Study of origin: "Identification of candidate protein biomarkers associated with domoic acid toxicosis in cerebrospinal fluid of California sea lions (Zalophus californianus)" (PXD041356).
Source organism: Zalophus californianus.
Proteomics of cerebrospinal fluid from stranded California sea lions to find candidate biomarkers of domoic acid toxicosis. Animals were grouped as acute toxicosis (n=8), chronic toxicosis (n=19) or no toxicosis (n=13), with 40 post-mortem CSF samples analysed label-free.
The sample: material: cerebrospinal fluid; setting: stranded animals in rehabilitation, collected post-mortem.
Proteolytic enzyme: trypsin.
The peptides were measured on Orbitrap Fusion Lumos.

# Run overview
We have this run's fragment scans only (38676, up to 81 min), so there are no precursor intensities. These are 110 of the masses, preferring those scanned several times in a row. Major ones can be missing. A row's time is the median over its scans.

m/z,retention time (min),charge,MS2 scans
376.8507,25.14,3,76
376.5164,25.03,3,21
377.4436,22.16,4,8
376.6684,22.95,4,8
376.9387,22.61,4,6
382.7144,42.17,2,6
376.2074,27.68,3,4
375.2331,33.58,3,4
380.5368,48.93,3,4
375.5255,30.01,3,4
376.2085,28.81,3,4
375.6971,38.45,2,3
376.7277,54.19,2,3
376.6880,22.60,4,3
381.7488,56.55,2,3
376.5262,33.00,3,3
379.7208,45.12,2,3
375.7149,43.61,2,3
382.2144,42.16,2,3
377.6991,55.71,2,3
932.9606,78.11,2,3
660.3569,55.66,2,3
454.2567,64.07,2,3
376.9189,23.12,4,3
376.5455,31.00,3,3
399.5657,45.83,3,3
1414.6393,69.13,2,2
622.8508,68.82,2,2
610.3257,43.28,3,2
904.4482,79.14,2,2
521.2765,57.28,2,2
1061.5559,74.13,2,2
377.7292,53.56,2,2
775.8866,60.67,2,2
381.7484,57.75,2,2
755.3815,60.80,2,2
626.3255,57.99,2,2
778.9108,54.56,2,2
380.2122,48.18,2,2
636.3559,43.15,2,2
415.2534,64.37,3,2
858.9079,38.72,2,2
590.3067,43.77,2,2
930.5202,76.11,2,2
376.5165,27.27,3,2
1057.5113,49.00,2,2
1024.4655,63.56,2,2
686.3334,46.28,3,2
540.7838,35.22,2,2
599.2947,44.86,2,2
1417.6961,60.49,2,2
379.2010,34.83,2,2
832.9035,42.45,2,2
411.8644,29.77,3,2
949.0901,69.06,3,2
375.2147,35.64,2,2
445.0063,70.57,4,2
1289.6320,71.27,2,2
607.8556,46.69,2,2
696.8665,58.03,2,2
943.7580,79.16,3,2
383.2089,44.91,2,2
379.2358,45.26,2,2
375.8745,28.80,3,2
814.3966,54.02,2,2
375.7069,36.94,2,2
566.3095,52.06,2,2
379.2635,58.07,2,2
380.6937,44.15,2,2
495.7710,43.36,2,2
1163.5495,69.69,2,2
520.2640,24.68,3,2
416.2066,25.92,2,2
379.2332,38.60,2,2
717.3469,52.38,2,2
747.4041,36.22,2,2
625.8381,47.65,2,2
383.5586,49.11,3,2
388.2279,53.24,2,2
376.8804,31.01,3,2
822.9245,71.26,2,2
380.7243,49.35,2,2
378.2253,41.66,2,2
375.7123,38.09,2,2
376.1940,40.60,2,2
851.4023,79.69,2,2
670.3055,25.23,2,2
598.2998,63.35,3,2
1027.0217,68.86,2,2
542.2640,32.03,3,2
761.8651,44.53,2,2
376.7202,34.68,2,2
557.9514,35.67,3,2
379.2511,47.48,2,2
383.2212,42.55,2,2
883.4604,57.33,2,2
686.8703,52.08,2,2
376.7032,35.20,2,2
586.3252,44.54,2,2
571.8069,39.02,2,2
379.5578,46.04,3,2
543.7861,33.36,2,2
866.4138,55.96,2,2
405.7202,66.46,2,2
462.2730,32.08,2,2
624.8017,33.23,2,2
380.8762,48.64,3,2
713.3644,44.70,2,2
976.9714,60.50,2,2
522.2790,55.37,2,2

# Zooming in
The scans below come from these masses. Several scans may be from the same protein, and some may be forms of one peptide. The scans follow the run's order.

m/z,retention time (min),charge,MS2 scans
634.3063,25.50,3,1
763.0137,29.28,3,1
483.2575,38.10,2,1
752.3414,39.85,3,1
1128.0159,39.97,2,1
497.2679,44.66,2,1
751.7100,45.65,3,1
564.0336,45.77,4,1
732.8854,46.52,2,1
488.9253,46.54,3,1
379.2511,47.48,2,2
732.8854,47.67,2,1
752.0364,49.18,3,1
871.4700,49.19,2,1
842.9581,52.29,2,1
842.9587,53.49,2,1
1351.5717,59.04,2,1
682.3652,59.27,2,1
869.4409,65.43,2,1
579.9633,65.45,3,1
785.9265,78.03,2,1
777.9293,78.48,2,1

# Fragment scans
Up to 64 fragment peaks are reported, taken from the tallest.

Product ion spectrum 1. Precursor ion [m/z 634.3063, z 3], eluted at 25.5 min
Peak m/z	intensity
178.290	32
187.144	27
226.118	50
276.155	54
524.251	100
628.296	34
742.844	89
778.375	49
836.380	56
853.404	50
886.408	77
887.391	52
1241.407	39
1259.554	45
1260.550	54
Hits:
  KTDAPQPDVREEEEEK via the M+1 peak - 90%
Peak identities: 524.251 [y8^2+] | 742.844 [y12^2+] | 886.408 [y15^2+] | 836.380 [b8-17] | 276.155 [y2] | 1260.550 [y10 M+1] | 226.118 [int. PQ] | 853.404 [b8] | 778.375 [y13^2+] | 1259.554 [y10] | 628.296 [precursor-17^3+]

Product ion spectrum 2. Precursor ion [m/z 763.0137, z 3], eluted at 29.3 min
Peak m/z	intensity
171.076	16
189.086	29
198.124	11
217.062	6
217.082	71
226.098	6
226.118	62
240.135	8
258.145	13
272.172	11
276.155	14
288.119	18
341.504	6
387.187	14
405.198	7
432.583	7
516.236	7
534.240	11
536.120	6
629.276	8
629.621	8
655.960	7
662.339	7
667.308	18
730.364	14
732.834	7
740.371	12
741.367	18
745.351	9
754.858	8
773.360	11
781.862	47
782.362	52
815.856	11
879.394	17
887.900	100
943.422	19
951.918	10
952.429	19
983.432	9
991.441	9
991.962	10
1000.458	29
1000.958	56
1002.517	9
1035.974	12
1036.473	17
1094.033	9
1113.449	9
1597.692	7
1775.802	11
Hits:
  TDAPQPDVREEEEEKEEEK - 99%
Peak identities: 887.900 [y14^2+] | 217.082 [b2] | 226.118 [int. PQ] | 1000.958 [y16^2+ M+1] | 782.362 [y12^2+ M+1] | 781.862 [y12^2+] | 1000.458 [y16^2+] | 189.086 [a2] | 943.422 [y15-17^2+] | 667.308 [y16^3+] | 288.119 [b3] | 879.394 [y14-17^2+] | 1036.473 [y17^2+ M+1] | 387.187 [y3-18] | 276.155 [y2] | 258.145 [y2-18] | 1035.974 [y17^2+] | 198.124 [int. PQ-28] | 773.360 [y6-18] | 534.240 [y4] | 405.198 [y3] | 662.339 [y5]

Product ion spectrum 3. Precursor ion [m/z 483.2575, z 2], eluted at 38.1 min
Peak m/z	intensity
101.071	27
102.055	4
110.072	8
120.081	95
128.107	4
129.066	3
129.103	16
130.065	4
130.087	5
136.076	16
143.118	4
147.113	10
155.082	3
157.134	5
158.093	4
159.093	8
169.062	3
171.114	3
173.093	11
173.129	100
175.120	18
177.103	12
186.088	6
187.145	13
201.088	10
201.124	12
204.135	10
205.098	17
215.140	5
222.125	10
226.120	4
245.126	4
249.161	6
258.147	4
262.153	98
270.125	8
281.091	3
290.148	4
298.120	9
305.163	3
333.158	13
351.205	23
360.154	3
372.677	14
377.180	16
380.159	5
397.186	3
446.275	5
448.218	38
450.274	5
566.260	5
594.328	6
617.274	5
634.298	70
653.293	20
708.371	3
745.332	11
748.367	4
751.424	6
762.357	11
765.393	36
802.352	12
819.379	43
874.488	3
Hits:
  SIGNGSVFGK - 99%
Peak identities: 173.129 [a2] | 120.081 [imm(F)] | 765.393 [y8] | 351.205 [y3] | 129.103 [y1-18] | 201.124 [b2] | 147.113 [y1] | 204.135 [y2] | 594.328 [y6] | 130.087 [y1-17] | 450.274 [y4] | 748.367 [y8-17] | 258.147 [b3] | 708.371 [y7]

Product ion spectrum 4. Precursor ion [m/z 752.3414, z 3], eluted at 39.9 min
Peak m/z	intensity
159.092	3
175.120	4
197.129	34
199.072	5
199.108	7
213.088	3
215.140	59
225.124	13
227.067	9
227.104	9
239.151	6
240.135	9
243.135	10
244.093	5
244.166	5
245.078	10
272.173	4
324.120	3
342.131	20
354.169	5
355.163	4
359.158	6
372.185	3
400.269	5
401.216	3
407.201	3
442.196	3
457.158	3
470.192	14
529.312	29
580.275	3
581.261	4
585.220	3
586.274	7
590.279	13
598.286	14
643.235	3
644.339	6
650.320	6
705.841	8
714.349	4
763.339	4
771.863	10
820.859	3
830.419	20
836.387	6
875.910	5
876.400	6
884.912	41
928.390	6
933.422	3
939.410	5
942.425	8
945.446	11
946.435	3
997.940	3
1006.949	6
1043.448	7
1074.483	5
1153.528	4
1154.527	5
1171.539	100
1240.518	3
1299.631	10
Hits:
  EIEDPEDQKPEDWDERPK - 99%
Peak identities: 1171.539 [y9] | 215.140 [a2] | 884.912 [y14^2+] | 529.312 [y4] | 830.419 [y6] | 342.131 [int. EDP] | 470.192 [int. PEDQ] | 598.286 [int. PEDQK] | 225.124 [b2-18] | 945.446 [y7] | 245.078 [int. ED] | 1299.631 [y10] | 771.863 [y12^2+] | 243.135 [b2] | 227.067 [int. ED-18] | 227.104 [int. PE] | 705.841 [y11-17^2+] | 942.425 [y15^2+] | 199.108 [int. PE-28] | 586.274 [y9^2+] | 836.387 [y13^2+] | 876.400 [y14-17^2+] | 644.339 [y5] | 650.320 [y10^2+] | 928.390 [b15^2+] | 1006.949 [y16^2+] | 400.269 [y3] | 1074.483 [y8] | 1154.527 [y9-17] | 354.169 [b3-18] | 244.166 [y2] | 875.910 [y14-18^2+] | 244.093 [int. DQ] | 1153.528 [y9-18] | 714.349 [y11^2+] | 997.940 [y16-18^2+] | 407.201 [y6-17^2+] | 933.422 [y15-18^2+] | 457.158 [int. DPED] | 643.235 [int. PEDWD] | 213.088 [int. DP] | 324.120 [int. EDP-18] | 159.092 [imm(W)]

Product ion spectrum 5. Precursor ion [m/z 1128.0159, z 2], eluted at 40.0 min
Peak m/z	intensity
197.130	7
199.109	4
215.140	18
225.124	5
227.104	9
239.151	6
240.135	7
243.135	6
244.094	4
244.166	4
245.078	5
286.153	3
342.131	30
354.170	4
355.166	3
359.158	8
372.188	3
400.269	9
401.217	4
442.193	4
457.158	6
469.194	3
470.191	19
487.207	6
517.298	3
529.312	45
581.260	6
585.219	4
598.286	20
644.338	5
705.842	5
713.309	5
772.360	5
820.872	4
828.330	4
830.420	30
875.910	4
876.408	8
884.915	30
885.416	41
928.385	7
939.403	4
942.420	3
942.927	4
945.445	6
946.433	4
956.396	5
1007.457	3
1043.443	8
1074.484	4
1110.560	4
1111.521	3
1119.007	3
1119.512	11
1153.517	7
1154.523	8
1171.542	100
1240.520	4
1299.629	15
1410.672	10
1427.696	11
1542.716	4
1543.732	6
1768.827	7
The same neutral mass as scan 4, at another charge and at about the same time. Shared peaks include scan 4's y5, y6, y7, y8, y9, y10, y14^2+ and y15^2+.
Hits:
  EIEDPEDQKPEDWDERPK - 99%
Peak identities: 1171.542 [y9] | 529.312 [y4] | 885.416 [y14^2+ M+1] | 342.131 [int. EDP] | 830.420 [y6] | 884.915 [y14^2+] | 598.286 [int. PEDQK] | 470.191 [int. PEDQ] | 215.140 [a2] | 1299.629 [y10] | 1119.512 [precursor-17^2+] | 1427.696 [y11] | 1410.672 [y11-17] | 227.104 [int. PE] | 400.269 [y3] | 876.408 [y14-17^2+] | 1154.523 [y9-17] | 928.385 [b15^2+] | 1768.827 [y14] | 1543.732 [y12 M+1] | 457.158 [int. DPED] | 945.445 [y7] | 243.135 [b2] | 487.207 [b4] | 245.078 [int. ED] | 705.842 [y11-17^2+] | 644.338 [y5] | 956.396 [b8] | 225.124 [b2-18] | 713.309 [b6] | 199.109 [int. PE-28] | 942.927 [y15^2+ M+1] | 354.170 [b3-18] | 828.330 [b7] | 1542.716 [y12] | 875.910 [y14-18^2+] | 244.094 [int. DQ] | 244.166 [y2] | 1074.484 [y8] | 469.194 [b4-18] | 942.420 [y15^2+] | 1119.007 [precursor-18^2+] | 286.153 [int. ER] | 372.188 [int. DQK]

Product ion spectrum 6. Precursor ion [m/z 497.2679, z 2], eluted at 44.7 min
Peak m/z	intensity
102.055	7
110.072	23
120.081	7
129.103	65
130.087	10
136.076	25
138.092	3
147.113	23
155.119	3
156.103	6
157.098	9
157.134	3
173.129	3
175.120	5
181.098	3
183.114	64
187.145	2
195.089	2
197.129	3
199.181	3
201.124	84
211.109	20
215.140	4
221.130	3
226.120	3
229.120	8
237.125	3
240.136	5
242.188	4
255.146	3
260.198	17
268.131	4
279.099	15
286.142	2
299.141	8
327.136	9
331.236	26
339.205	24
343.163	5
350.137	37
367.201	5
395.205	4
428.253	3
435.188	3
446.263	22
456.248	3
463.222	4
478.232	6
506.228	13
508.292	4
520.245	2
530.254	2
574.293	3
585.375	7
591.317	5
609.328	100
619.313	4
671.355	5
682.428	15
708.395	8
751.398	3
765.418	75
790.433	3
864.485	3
Hits:
  EVGVYDALK - 99%
Peak identities: 609.328 [y5] | 201.124 [a2] | 765.418 [y7] | 129.103 [y1-18] | 350.137 [int. YDA] | 331.236 [y3] | 136.076 [imm(Y)] | 147.113 [y1] | 446.263 [y4] | 211.109 [b2-18] | 260.198 [y2] | 279.099 [int. YD] | 130.087 [y1-17] | 157.098 [int. VG] | 229.120 [b2] | 708.395 [y6] | 102.055 [a1] | 591.317 [y5-18] | 367.201 [b4-18] | 268.131 [b3-18] | 463.222 [int. YDAL] | 242.188 [y2-18] | 435.188 [int. GVYD] | 864.485 [y8] | 428.253 [y4-18] | 286.142 [b3]

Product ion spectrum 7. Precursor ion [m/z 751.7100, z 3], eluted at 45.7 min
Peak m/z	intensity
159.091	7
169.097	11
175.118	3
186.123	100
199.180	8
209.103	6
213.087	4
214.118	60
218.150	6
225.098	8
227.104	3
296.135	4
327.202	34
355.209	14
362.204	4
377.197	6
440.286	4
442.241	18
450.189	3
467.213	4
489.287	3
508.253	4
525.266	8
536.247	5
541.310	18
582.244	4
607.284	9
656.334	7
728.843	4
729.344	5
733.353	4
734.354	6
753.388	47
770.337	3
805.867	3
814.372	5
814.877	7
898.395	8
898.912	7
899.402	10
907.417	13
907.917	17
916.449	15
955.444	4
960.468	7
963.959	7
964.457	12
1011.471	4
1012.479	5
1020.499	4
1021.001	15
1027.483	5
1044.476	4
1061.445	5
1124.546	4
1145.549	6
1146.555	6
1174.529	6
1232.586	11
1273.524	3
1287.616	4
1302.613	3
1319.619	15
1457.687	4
Hits:
  NVIIWGNHSSTQYPDVSHAK - 99%
Peak identities: 186.123 [a2] | 214.118 [b2] | 753.388 [y7] | 327.202 [b3] | 442.241 [y4] | 541.310 [y5] | 907.917 [y16^2+ M+1] | 916.449 [y8] | 1319.619 [y12] | 355.209 [y3] | 907.417 [y16^2+] | 964.457 [y17^2+ M+1] | 1232.586 [y11] | 607.284 [int. PDVSHA] | 225.098 [int. HS] | 656.334 [y6] | 963.959 [y17^2+] | 159.091 [imm(W)] | 814.877 [y15^2+ M+1] | 218.150 [y2] | 209.103 [int. HA] | 377.197 [y7^2+] | 1146.555 [y10 M+1] | 1145.549 [y10] | 536.247 [int. PDVSH] | 1027.483 [y9-17] | 814.372 [y15^2+] | 729.344 [y13^2+ M+1] | 440.286 [b4] | 728.843 [y13^2+] | 955.444 [y17-17^2+] | 213.087 [int. PD] | 296.135 [int. SHA] | 1020.499 [y18^2+] | 805.867 [y15-17^2+]

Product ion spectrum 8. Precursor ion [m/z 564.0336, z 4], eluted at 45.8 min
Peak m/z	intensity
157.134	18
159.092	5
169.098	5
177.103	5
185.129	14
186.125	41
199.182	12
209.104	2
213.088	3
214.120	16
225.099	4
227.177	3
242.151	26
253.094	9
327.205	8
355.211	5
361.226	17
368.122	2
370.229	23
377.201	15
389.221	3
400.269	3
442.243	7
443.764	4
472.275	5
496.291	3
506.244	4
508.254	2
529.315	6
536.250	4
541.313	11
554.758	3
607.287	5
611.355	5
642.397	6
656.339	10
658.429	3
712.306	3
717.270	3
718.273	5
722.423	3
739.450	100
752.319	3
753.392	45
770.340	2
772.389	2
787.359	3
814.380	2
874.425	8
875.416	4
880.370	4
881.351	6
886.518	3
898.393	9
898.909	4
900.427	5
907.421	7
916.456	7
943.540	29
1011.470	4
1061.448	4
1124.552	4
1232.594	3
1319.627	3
The same neutral mass as scan 7, at another charge and at about the same time. Recurring here: scan 7's y6, y7, y7^2+, y8, y11, y12, y15^2+ and y16^2+.
Hits:
  NVIIWGNHSSTQYPDVSHAK - 99%
Peak identities: 753.392 [y7] | 186.125 [a2] | 214.120 [b2] | 377.201 [y7^2+] | 541.313 [y5] | 656.339 [y6] | 327.205 [b3] | 916.456 [y8] | 907.421 [y16^2+] | 442.243 [y4] | 159.092 [imm(W)] | 607.287 [int. PDVSHA] | 355.211 [y3] | 536.250 [int. PDVSH] | 898.909 [y16-17^2+] | 1319.627 [y12] | 1232.594 [y11] | 814.380 [y15^2+]

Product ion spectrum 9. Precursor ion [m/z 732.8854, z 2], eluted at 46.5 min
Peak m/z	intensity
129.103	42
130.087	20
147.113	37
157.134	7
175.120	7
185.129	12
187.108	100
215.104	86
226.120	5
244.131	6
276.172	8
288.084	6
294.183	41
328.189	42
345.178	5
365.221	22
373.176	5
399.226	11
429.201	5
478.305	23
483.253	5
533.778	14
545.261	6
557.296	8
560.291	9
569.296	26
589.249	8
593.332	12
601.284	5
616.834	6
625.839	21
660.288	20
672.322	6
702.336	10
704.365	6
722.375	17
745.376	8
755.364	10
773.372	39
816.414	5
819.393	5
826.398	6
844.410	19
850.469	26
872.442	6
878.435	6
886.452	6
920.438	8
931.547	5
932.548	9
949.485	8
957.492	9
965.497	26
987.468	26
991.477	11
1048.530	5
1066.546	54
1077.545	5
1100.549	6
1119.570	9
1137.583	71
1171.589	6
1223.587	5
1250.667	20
Hits:
  DVIATDKEDIAFK - 99%
Peak identities: 187.108 [a2] | 215.104 [b2] | 1137.583 [y10] | 1066.546 [y9] | 129.103 [y1-18] | 328.189 [b3] | 294.183 [y2] | 147.113 [y1] | 987.468 [b9] | 850.469 [y7] | 965.497 [y8] | 569.296 [y10^2+] | 478.305 [y4] | 365.221 [y3] | 625.839 [y11^2+] | 130.087 [y1-17] | 1250.667 [y11] | 722.375 [y6] | 533.778 [y9^2+] | 593.332 [y5] | 185.129 [int. IA] | 399.226 [b4] | 1119.570 [y10-18] | 560.291 [y10-18^2+] | 276.172 [y2-18] | 157.134 [int. IA-28] | 704.365 [y6-18] | 1171.589 [b11] | 872.442 [b8] | 616.834 [y11-18^2+] | 1100.549 [b10] | 244.131 [int. DK] | 373.176 [int. DKE] | 345.178 [int. TDK] | 1048.530 [y9-18] | 429.201 [int. EDIA] | 483.253 [y8^2+]

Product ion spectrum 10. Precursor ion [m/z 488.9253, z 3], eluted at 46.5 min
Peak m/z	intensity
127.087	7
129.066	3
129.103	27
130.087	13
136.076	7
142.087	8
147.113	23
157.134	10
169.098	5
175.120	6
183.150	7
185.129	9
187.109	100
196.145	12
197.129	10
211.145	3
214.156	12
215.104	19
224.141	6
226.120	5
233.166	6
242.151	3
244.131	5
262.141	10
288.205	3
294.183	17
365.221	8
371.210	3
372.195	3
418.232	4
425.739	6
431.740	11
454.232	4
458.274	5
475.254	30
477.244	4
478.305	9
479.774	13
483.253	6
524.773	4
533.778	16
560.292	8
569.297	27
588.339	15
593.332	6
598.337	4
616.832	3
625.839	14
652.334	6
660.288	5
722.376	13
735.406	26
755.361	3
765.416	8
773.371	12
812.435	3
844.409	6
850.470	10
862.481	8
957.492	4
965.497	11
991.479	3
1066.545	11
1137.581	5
Same neutral mass as scan 9, in a different charge state and at about the same time. The peaks in common include that scan's y7, y8, y8^2+, y9, y9^2+, y10, y10^2+ and y11^2+.
Hits:
  DVIATDKEDIAFK - 99%
Peak identities: 187.109 [a2] | 129.103 [y1-18] | 569.297 [y10^2+] | 147.113 [y1] | 215.104 [b2] | 294.183 [y2] | 533.778 [y9^2+] | 625.839 [y11^2+] | 722.376 [y6] | 130.087 [y1-17] | 1066.545 [y9] | 965.497 [y8] | 850.470 [y7] | 157.134 [int. IA-28] | 185.129 [int. IA] | 478.305 [y4] | 560.292 [y10-18^2+] | 365.221 [y3] | 483.253 [y8^2+] | 593.332 [y5] | 425.739 [y7^2+] | 244.131 [int. DK] | 1137.581 [y10] | 524.773 [y9-18^2+] | 616.832 [y11-18^2+]
Probable co-eluting peptide: QIFLGGVDK (2+, m/z 488.78): 242.151 [b2] | 262.141 [y2] | 418.232 [y4] | 475.254 [y5] | 588.339 [y6] | 735.406 [y7]

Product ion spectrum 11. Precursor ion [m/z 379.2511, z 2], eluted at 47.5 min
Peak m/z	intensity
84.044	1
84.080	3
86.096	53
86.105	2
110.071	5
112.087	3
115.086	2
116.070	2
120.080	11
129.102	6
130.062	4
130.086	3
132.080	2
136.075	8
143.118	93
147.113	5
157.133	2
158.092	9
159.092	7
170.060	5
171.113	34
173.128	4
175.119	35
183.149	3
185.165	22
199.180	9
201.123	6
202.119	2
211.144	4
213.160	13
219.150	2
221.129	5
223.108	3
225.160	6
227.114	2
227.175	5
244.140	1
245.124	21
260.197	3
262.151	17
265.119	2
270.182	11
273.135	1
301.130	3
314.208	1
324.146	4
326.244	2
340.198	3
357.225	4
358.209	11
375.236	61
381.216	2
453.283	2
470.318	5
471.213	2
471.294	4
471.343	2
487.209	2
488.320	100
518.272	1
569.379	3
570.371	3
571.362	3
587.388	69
Hits:
  GLVLLSR - 98%
Peak identities: 488.320 [y4] | 143.118 [a2] | 587.388 [y5] | 375.236 [y3] | 86.096 [imm(L/I)] | 175.119 [y1] | 171.113 [b2] | 185.165 [int. LV-28] | 245.124 [y2-17] | 262.151 [y2] | 213.160 [int. LV] | 358.209 [y3-17] | 270.182 [b3] | 158.092 [y1-17] | 199.180 [int. LL-28] | 201.123 [int. LS] | 227.175 [int. LL] | 357.225 [y3-18] | 471.294 [y4-17] | 173.128 [int. LS-28] | 569.379 [y5-18] | 112.087 [imm(R-17)] | 326.244 [int. LVL] | 244.140 [y2-18] | 314.208 [int. LLS]

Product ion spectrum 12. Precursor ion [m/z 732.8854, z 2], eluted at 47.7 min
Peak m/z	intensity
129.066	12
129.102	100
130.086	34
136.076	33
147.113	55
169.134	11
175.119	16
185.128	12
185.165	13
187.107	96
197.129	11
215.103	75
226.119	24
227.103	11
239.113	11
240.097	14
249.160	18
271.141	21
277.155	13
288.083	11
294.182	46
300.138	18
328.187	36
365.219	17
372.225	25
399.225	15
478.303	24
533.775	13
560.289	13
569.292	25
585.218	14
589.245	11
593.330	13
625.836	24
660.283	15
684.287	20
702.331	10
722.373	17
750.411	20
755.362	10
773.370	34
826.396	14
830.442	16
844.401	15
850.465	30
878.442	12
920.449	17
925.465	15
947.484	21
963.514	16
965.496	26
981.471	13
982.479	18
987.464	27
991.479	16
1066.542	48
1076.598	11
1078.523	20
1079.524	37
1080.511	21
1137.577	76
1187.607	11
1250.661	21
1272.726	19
Same precursor as scan 9. Shared peaks include scan 9's y7, y8, y9, y9^2+, y10, y10^2+, y11 and y11^2+.
Hits:
  DVIATDKEDIAFK - 99%
Peak identities: 129.102 [y1-18] | 187.107 [a2] | 1137.577 [y10] | 215.103 [b2] | 147.113 [y1] | 1066.542 [y9] | 294.182 [y2] | 328.187 [b3] | 130.086 [y1-17] | 850.465 [y7] | 987.464 [b9] | 965.496 [y8] | 569.292 [y10^2+] | 478.303 [y4] | 625.836 [y11^2+] | 1250.661 [y11] | 947.484 [y8-18] | 722.373 [y6] | 365.219 [y3] | 399.225 [b4] | 533.775 [y9^2+] | 593.330 [y5] | 277.155 [y2-17] | 560.289 [y10-18^2+] | 185.128 [int. IA]

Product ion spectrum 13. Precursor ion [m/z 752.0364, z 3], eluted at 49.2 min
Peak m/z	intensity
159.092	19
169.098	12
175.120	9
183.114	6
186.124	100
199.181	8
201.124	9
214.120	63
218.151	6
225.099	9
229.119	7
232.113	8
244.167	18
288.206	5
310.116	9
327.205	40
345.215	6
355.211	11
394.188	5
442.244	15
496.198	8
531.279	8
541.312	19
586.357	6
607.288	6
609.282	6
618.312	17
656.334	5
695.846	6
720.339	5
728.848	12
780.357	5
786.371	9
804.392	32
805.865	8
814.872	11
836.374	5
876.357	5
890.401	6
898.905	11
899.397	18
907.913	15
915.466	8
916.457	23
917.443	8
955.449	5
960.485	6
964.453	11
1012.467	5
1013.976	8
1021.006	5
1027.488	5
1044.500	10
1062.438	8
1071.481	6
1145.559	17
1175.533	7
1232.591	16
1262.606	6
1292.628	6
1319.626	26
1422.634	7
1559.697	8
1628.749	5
Relative to scan 7, the neutral mass is about 0.98 Da heavier. Shared peaks include that scan's y4, y5, y6, y8, y10, y11, y12 and y13^2+. Shifted by that mass, divided by the ion's charge: that scan's y15^2+ to 814.872, y16^2+ to 907.913, y17^2+ to 964.453, y18^2+ to 1021.006.
Hits:
  NVIIWGN(+0.98)HSSTQYPDVSHAK - 98%
Peak identities: 186.124 [a2] | 214.120 [b2] | 327.205 [b3] | 1319.626 [y12] | 916.457 [y8] | 541.312 [y5] | 159.092 [imm(W)] | 899.397 [y16-17^2+] | 1145.559 [y10] | 1232.591 [y11] | 907.913 [y16^2+] | 442.244 [y4] | 728.848 [y13^2+] | 814.872 [y15^2+] | 355.211 [y3] | 964.453 [y17^2+] | 898.905 [y16-18^2+] | 201.124 [y2-17] | 310.116 [int. GN(+0.98)H] | 225.099 [int. HS] | 496.198 [int. WGN(+0.98)H] | 805.865 [y15-18^2+] | 218.151 [y2] | 607.288 [int. PDVSHA] | 1027.488 [y9-17] | 1021.006 [y18^2+] | 1628.749 [y15] | 656.334 [y6] | 720.339 [y13-17^2+] | 955.449 [y17-18^2+]

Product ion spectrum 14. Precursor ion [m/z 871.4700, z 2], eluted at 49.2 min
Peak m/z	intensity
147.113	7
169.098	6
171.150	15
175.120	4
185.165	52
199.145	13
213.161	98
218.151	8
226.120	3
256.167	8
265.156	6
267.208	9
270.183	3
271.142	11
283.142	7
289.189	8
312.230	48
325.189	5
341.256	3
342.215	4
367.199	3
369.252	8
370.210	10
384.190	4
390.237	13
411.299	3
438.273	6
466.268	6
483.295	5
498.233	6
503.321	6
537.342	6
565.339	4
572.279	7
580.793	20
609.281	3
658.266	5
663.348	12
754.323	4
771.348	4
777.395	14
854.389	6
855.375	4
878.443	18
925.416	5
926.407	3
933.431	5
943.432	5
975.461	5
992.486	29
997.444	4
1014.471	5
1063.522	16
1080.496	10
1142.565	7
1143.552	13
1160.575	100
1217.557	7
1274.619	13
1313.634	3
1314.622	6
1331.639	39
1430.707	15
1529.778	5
Hits:
  VIVVGNPANTNC(+57.02)LTAAK - 99%
Peak identities: 1160.575 [y11] | 213.161 [b2] | 185.165 [a2] | 312.230 [b3] | 1331.639 [y13] | 992.486 [y9] | 580.793 [y11^2+] | 878.443 [y8] | 1063.522 [y10] | 171.150 [int. VV-28] | 1430.707 [y14] | 777.395 [y7] | 390.237 [y4] | 1274.619 [y12] | 199.145 [int. VV] | 1143.552 [y11-17] | 663.348 [y6] | 271.142 [int. VGN] | 370.210 [int. VVGN] | 256.167 [int. VVG] | 289.189 [y3] | 369.252 [int. IVVG] | 218.151 [y2] | 283.142 [int. NPA] | 572.279 [y11-17^2+] | 1142.565 [y11-18] | 147.113 [y1] | 1314.622 [y13-17] | 169.098 [int. PA] | 503.321 [y5] | 498.233 [int. PANTN] | 1529.778 [y15] | 975.461 [y9-17] | 658.266 [int. PANTNC(+57.02)] | 565.339 [b6-17] | 384.190 [int. PANT] | 411.299 [b4] | 1313.634 [y13-18]

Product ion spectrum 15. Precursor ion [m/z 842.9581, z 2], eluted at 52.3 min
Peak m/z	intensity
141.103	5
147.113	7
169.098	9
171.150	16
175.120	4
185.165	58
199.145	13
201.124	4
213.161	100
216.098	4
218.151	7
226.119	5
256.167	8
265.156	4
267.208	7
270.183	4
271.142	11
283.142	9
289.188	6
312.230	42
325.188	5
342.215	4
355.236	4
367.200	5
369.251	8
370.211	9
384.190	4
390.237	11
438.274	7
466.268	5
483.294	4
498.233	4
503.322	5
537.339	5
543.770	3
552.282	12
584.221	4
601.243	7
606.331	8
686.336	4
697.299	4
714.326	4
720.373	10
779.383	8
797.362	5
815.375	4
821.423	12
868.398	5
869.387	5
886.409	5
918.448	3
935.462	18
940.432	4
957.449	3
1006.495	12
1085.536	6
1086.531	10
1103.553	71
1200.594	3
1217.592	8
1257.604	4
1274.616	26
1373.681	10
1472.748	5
Against scan 14, the neutral mass is about 57.02 Da lighter. Shared peaks include scan 14's b2, b3, y1, y2, y3, y4 and y5. Moved by the same mass: that scan's y6 to 606.331, y7 to 720.373, y8 to 821.423, y9 to 935.462, y10 to 1006.495.
Hits:
  VIVVGNPANTNCLTAAK - 99%
Peak identities: 213.161 [b2] | 1103.553 [y11] | 185.165 [a2] | 312.230 [b3] | 1274.616 [y13] | 935.462 [y9] | 171.150 [int. VV-28] | 199.145 [int. VV] | 552.282 [y11^2+] | 821.423 [y8] | 1006.495 [y10] | 390.237 [y4] | 271.142 [int. VGN] | 1086.531 [y11-17] | 1373.681 [y14] | 720.373 [y7] | 370.211 [int. VVGN] | 283.142 [int. NPA] | 169.098 [int. PA] | 369.251 [int. IVVG] | 256.167 [int. VVG] | 1217.592 [y12] | 606.331 [y6] | 147.113 [y1] | 218.151 [y2] | 601.243 [int. PANTNC] | 289.188 [y3] | 1085.536 [y11-18] | 503.322 [y5] | 1472.748 [y15] | 141.103 [int. PA-28] | 1257.604 [y13-17] | 384.190 [int. PANT] | 498.233 [int. PANTN] | 201.124 [y2-17] | 216.098 [int. NT] | 543.770 [y11-17^2+] | 918.448 [y9-17]

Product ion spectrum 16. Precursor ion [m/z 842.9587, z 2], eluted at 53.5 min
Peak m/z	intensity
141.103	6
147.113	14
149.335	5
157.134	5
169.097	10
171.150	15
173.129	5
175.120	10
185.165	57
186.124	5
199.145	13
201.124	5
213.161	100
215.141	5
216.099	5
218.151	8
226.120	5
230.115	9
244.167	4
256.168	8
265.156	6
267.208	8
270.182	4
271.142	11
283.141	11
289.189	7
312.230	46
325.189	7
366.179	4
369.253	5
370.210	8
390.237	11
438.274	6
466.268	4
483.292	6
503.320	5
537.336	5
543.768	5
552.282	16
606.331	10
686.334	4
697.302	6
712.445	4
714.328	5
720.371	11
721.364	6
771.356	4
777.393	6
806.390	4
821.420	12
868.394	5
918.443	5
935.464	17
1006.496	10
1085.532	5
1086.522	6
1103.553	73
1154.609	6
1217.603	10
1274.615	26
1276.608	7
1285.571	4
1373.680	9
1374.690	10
Same precursor as scan 15. Shared peaks include that scan's y8, y9, y10, y11, y11^2+, y12, y13 and y14.
Hits:
  VIVVGNPANTNCLTAAK - 99%
Peak identities: 213.161 [b2] | 1103.553 [y11] | 185.165 [a2] | 312.230 [b3] | 1274.615 [y13] | 935.464 [y9] | 552.282 [y11^2+] | 171.150 [int. VV-28] | 147.113 [y1] | 199.145 [int. VV] | 821.420 [y8] | 271.142 [int. VGN] | 283.141 [int. NPA] | 720.371 [y7] | 390.237 [y4] | 606.331 [y6] | 1374.690 [y14 M+1] | 169.097 [int. PA] | 1006.496 [y10] | 1217.603 [y12] | 1373.680 [y14] | 218.151 [y2] | 256.168 [int. VVG] | 370.210 [int. VVGN] | 289.189 [y3] | 1086.522 [y11-17] | 141.103 [int. PA-28] | 369.253 [int. IVVG] | 1085.532 [y11-18] | 201.124 [y2-17] | 918.443 [y9-17] | 216.099 [int. NT] | 503.320 [y5] | 215.141 [int. LT] | 543.768 [y11-17^2+]

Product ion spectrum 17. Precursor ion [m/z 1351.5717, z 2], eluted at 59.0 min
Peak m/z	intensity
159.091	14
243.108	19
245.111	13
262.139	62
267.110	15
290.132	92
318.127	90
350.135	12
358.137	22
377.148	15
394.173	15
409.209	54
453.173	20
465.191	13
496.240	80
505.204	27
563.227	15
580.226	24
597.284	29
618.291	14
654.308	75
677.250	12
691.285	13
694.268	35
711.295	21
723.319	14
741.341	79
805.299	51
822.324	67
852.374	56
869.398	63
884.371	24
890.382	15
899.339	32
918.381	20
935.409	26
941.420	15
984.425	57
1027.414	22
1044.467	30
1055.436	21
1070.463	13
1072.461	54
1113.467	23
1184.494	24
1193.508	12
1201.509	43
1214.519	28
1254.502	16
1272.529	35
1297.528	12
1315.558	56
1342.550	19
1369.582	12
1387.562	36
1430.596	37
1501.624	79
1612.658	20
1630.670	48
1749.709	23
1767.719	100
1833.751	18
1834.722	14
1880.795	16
Hits: no reliable match

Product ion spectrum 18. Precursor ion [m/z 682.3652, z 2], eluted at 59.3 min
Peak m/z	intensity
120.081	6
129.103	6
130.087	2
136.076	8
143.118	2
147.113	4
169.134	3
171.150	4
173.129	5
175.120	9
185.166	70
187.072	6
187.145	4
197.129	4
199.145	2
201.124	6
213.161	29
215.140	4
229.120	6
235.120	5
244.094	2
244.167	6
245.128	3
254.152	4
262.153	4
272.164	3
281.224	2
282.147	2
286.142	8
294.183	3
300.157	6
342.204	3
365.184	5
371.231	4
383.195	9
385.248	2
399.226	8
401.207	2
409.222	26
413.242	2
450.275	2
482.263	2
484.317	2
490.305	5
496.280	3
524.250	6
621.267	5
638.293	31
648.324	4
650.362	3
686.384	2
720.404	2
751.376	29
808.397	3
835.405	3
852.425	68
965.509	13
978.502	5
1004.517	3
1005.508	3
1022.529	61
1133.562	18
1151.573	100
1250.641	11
Hits:
  IVEGLTINDFSR - 99%
Peak identities: 1151.573 [y10] | 185.166 [a2] | 852.425 [y7] | 1022.529 [y9] | 638.293 [y5] | 213.161 [b2] | 751.376 [y6] | 409.222 [y3] | 1133.562 [y10-18] | 965.509 [y8] | 1250.641 [y11] | 175.120 [y1] | 286.142 [int. VEG] | 399.226 [b4] | 229.120 [int. VE] | 201.124 [int. VE-28] | 524.250 [y4] | 300.157 [int. EGL] | 187.072 [int. EG] | 120.081 [imm(F)] | 621.267 [y5-17] | 187.145 [int. LT-28] | 215.140 [int. LT] | 254.152 [int. GLT-18] | 371.231 [a4] | 262.153 [y2] | 197.129 [int. LT-18] | 1004.517 [y9-18] | 1005.508 [y9-17] | 342.204 [b3] | 272.164 [int. GLT] | 835.405 [y7-17] | 245.128 [y2-17] | 282.147 [int. EGL-18] | 401.207 [int. EGLT] | 385.248 [int. GLTI]

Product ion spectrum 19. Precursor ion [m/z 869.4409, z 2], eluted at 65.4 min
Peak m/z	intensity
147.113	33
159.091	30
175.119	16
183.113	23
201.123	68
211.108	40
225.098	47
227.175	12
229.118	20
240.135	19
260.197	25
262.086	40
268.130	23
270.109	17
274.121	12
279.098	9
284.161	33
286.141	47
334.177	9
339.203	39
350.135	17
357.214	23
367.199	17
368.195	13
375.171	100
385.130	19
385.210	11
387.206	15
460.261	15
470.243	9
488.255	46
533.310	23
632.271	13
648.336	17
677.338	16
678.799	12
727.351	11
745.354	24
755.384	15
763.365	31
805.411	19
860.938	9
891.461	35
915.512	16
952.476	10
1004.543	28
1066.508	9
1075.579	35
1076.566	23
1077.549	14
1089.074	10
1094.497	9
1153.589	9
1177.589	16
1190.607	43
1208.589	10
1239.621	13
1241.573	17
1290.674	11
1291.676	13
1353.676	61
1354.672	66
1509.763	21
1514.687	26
Compared with scan 6, the neutral mass is about 744.35 Da heavier. Shared peaks include that scan's b2, b3, y1 and y2. Moved by the same mass: scan 6's y3 to 1075.579 (y9 here), y4 to 1190.607 (y10 here), y5 to 1353.676 (y11 here), y7 to 1509.763 (y13 here).
Hits:
  EVGVYDALKDDSWLK - 99%
Peak identities: 201.123 [a2] | 1354.672 [y11 M+1] | 1353.676 [y11] | 286.141 [b3] | 1190.607 [y10] | 211.108 [b2-18] | 891.461 [y7] | 1075.579 [y9] | 147.113 [y1] | 763.365 [y6] | 159.091 [imm(W)] | 1004.543 [y8] | 260.197 [y2] | 745.354 [y6-18] | 357.214 [a4] | 268.130 [b3-18] | 533.310 [y4] | 1509.763 [y13] | 229.118 [b2] | 648.336 [y5] | 367.199 [b4-18] | 350.135 [int. YDA] | 677.338 [y11^2+] | 387.206 [int. SWL] | 755.384 [y13^2+] | 274.121 [int. SW] | 385.210 [b4] | 279.098 [int. YD]

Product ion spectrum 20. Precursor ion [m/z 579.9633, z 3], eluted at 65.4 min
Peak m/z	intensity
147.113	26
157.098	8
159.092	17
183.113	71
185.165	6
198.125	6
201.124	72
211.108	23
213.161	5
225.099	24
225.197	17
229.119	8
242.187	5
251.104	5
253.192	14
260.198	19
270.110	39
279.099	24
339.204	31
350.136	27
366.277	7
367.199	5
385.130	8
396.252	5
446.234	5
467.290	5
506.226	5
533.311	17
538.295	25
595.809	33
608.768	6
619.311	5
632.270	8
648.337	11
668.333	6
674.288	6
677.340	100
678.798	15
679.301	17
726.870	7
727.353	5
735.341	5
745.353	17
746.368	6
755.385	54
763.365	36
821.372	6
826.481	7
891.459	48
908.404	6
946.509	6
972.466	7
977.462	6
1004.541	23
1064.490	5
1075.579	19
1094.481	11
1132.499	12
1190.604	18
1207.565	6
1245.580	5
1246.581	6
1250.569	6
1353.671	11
Same neutral mass as scan 19, in a different charge state and at about the same time. The peaks in common include that scan's y6, y7, y8, y9, y10, y11, y11^2+ and y13^2+.
Hits:
  EVGVYDALKDDSWLK - 99%
Peak identities: 677.340 [y11^2+] | 201.124 [a2] | 755.385 [y13^2+] | 891.459 [y7] | 763.365 [y6] | 595.809 [y10^2+] | 350.136 [int. YDA] | 147.113 [y1] | 538.295 [y9^2+] | 279.099 [int. YD] | 1004.541 [y8] | 211.108 [b2-18] | 1075.579 [y9] | 260.198 [y2] | 1190.604 [y10] | 159.092 [imm(W)] | 745.353 [y6-18] | 533.311 [y4] | 1353.671 [y11] | 648.337 [y5] | 157.098 [int. VG] | 229.119 [b2] | 726.870 [y12^2+] | 668.333 [y11-18^2+] | 251.104 [int. YD-28] | 446.234 [y7^2+] | 367.199 [b4-18] | 242.187 [y2-18]

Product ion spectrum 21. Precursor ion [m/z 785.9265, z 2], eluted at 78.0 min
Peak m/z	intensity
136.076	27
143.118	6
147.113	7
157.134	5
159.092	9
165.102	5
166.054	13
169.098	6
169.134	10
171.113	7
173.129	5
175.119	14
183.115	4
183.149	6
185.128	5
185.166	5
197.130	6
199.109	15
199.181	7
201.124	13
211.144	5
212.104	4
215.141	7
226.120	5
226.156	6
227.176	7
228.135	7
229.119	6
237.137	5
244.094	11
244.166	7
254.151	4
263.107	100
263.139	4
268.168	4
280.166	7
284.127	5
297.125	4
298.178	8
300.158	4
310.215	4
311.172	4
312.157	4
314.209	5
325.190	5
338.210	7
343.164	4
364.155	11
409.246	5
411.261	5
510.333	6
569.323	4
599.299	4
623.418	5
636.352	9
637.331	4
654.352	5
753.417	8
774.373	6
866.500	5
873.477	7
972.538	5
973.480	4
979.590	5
Hits:
  DQPVTLVLLDITPM(+15.99) - 95%
Peak identities: 263.107 [y2] | 199.109 [y2-64] | 166.054 [y1] | 244.094 [b2] | 364.155 [y3] | 298.178 [int. PVT] | 753.417 [b7] | 280.166 [int. PVT-18] | 510.333 [int. PVTLV] | 325.190 [int. QPV] | 314.209 [int. VTL] | 979.590 [b9] | 866.500 [b8] | 623.418 [int. PVTLVL] | 654.352 [b6] | 411.261 [int. PVTL] | 300.158 [y3-64]

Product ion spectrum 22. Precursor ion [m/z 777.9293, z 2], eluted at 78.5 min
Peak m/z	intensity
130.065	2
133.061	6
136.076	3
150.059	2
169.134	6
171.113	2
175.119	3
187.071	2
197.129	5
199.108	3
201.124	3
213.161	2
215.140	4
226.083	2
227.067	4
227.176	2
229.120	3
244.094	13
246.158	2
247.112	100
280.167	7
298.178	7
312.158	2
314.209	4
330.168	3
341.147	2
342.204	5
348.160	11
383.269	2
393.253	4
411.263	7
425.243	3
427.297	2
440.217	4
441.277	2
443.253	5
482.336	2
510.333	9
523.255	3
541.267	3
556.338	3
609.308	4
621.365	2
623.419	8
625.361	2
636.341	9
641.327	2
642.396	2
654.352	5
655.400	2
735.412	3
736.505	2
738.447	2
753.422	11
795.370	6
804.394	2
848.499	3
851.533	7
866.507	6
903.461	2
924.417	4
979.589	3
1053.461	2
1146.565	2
Relative to scan 21, this peptide measures about 15.99 Da lighter. Shared peaks include scan 21's b2, b6, b7, b8 and b9. Moved by the same mass: that scan's y1 to 150.059, y2 to 247.112, y3 to 348.160.
Hits:
  DQPVTLVLLDITPM - 99%
Peak identities: 247.112 [y2] | 244.094 [b2] | 753.422 [b7] | 348.160 [y3] | 510.333 [int. PVTLV] | 636.341 [b6-18] | 623.419 [int. PVTLVL] | 411.263 [int. PVTL] | 280.167 [int. PVT-18] | 298.178 [int. PVT] | 866.507 [b8] | 169.134 [int. PV-28] | 197.129 [int. PV] | 654.352 [b6] | 342.204 [int. LLD] | 443.253 [int. LDIT] | 215.140 [int. TL] | 440.217 [b4] | 227.067 [b2-17] | 314.209 [int. VTL] | 735.412 [b7-18] | 848.499 [b8-18] | 541.267 [b5] | 523.255 [b5-18] | 979.589 [b9] | 201.124 [int. VT] | 229.120 [int. LD] | 330.168 [int. DIT] | 199.108 [int. TP] | 427.297 [int. TLVL] | 441.277 [int. VLLD] | 312.158 [int. DIT-18] | 341.147 [b3] | 150.059 [y1] | 171.113 [int. TP-28] | 227.176 [int. LL] | 213.161 [int. LV] | 226.083 [b2-18]

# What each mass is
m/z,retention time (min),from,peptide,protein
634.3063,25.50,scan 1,KTDAPQPDVREEEEEK via the M+1 peak,CANX
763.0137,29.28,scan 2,TDAPQPDVREEEEEKEEEK,CANX
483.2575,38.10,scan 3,SIGNGSVFGK,MDH1
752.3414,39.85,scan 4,EIEDPEDQKPEDWDERPK,CANX
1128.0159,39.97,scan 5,EIEDPEDQKPEDWDERPK,CANX
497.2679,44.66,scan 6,EVGVYDALK,MDH1
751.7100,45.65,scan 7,NVIIWGNHSSTQYPDVSHAK,MDH1
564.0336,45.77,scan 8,NVIIWGNHSSTQYPDVSHAK,MDH1
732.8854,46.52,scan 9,DVIATDKEDIAFK,MDH1
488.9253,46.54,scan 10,DVIATDKEDIAFK,MDH1
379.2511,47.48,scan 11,GLVLLSR,CANX
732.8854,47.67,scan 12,DVIATDKEDIAFK,MDH1
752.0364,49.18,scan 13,NVIIWGN(+0.98)HSSTQYPDVSHAK,MDH1
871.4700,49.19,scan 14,VIVVGNPANTNC(+57.02)LTAAK,MDH1
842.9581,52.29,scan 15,VIVVGNPANTNCLTAAK,MDH1
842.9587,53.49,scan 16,VIVVGNPANTNCLTAAK,MDH1
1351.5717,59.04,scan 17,not assigned,-
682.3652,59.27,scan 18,IVEGLTINDFSR,MDH1
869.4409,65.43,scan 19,EVGVYDALKDDSWLK,MDH1
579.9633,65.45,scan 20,EVGVYDALKDDSWLK,MDH1
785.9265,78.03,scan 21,DQPVTLVLLDITPM(+15.99),MDH1
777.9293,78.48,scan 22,DQPVTLVLLDITPM,MDH1

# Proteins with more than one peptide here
- Scans 1, 2, 4, 5 and 11: 4 peptides of Calnexin (CANX, A0A6J2E5B5). These scans cover residues 120-126, 276-293 and 517-536 of its 593 residues.
- Scans 3, 6, 7, 8, 9, 10, 12, 13, 14, 15, 16, 18, 19, 20, 21 and 22: 8 peptides of Malate dehydrogenase (MDH1, A0A6J2FBK6). These scans cover residues 23-46, 67-79, 126-142, 180-199, 206-220 and 299-310 of its 334 residues.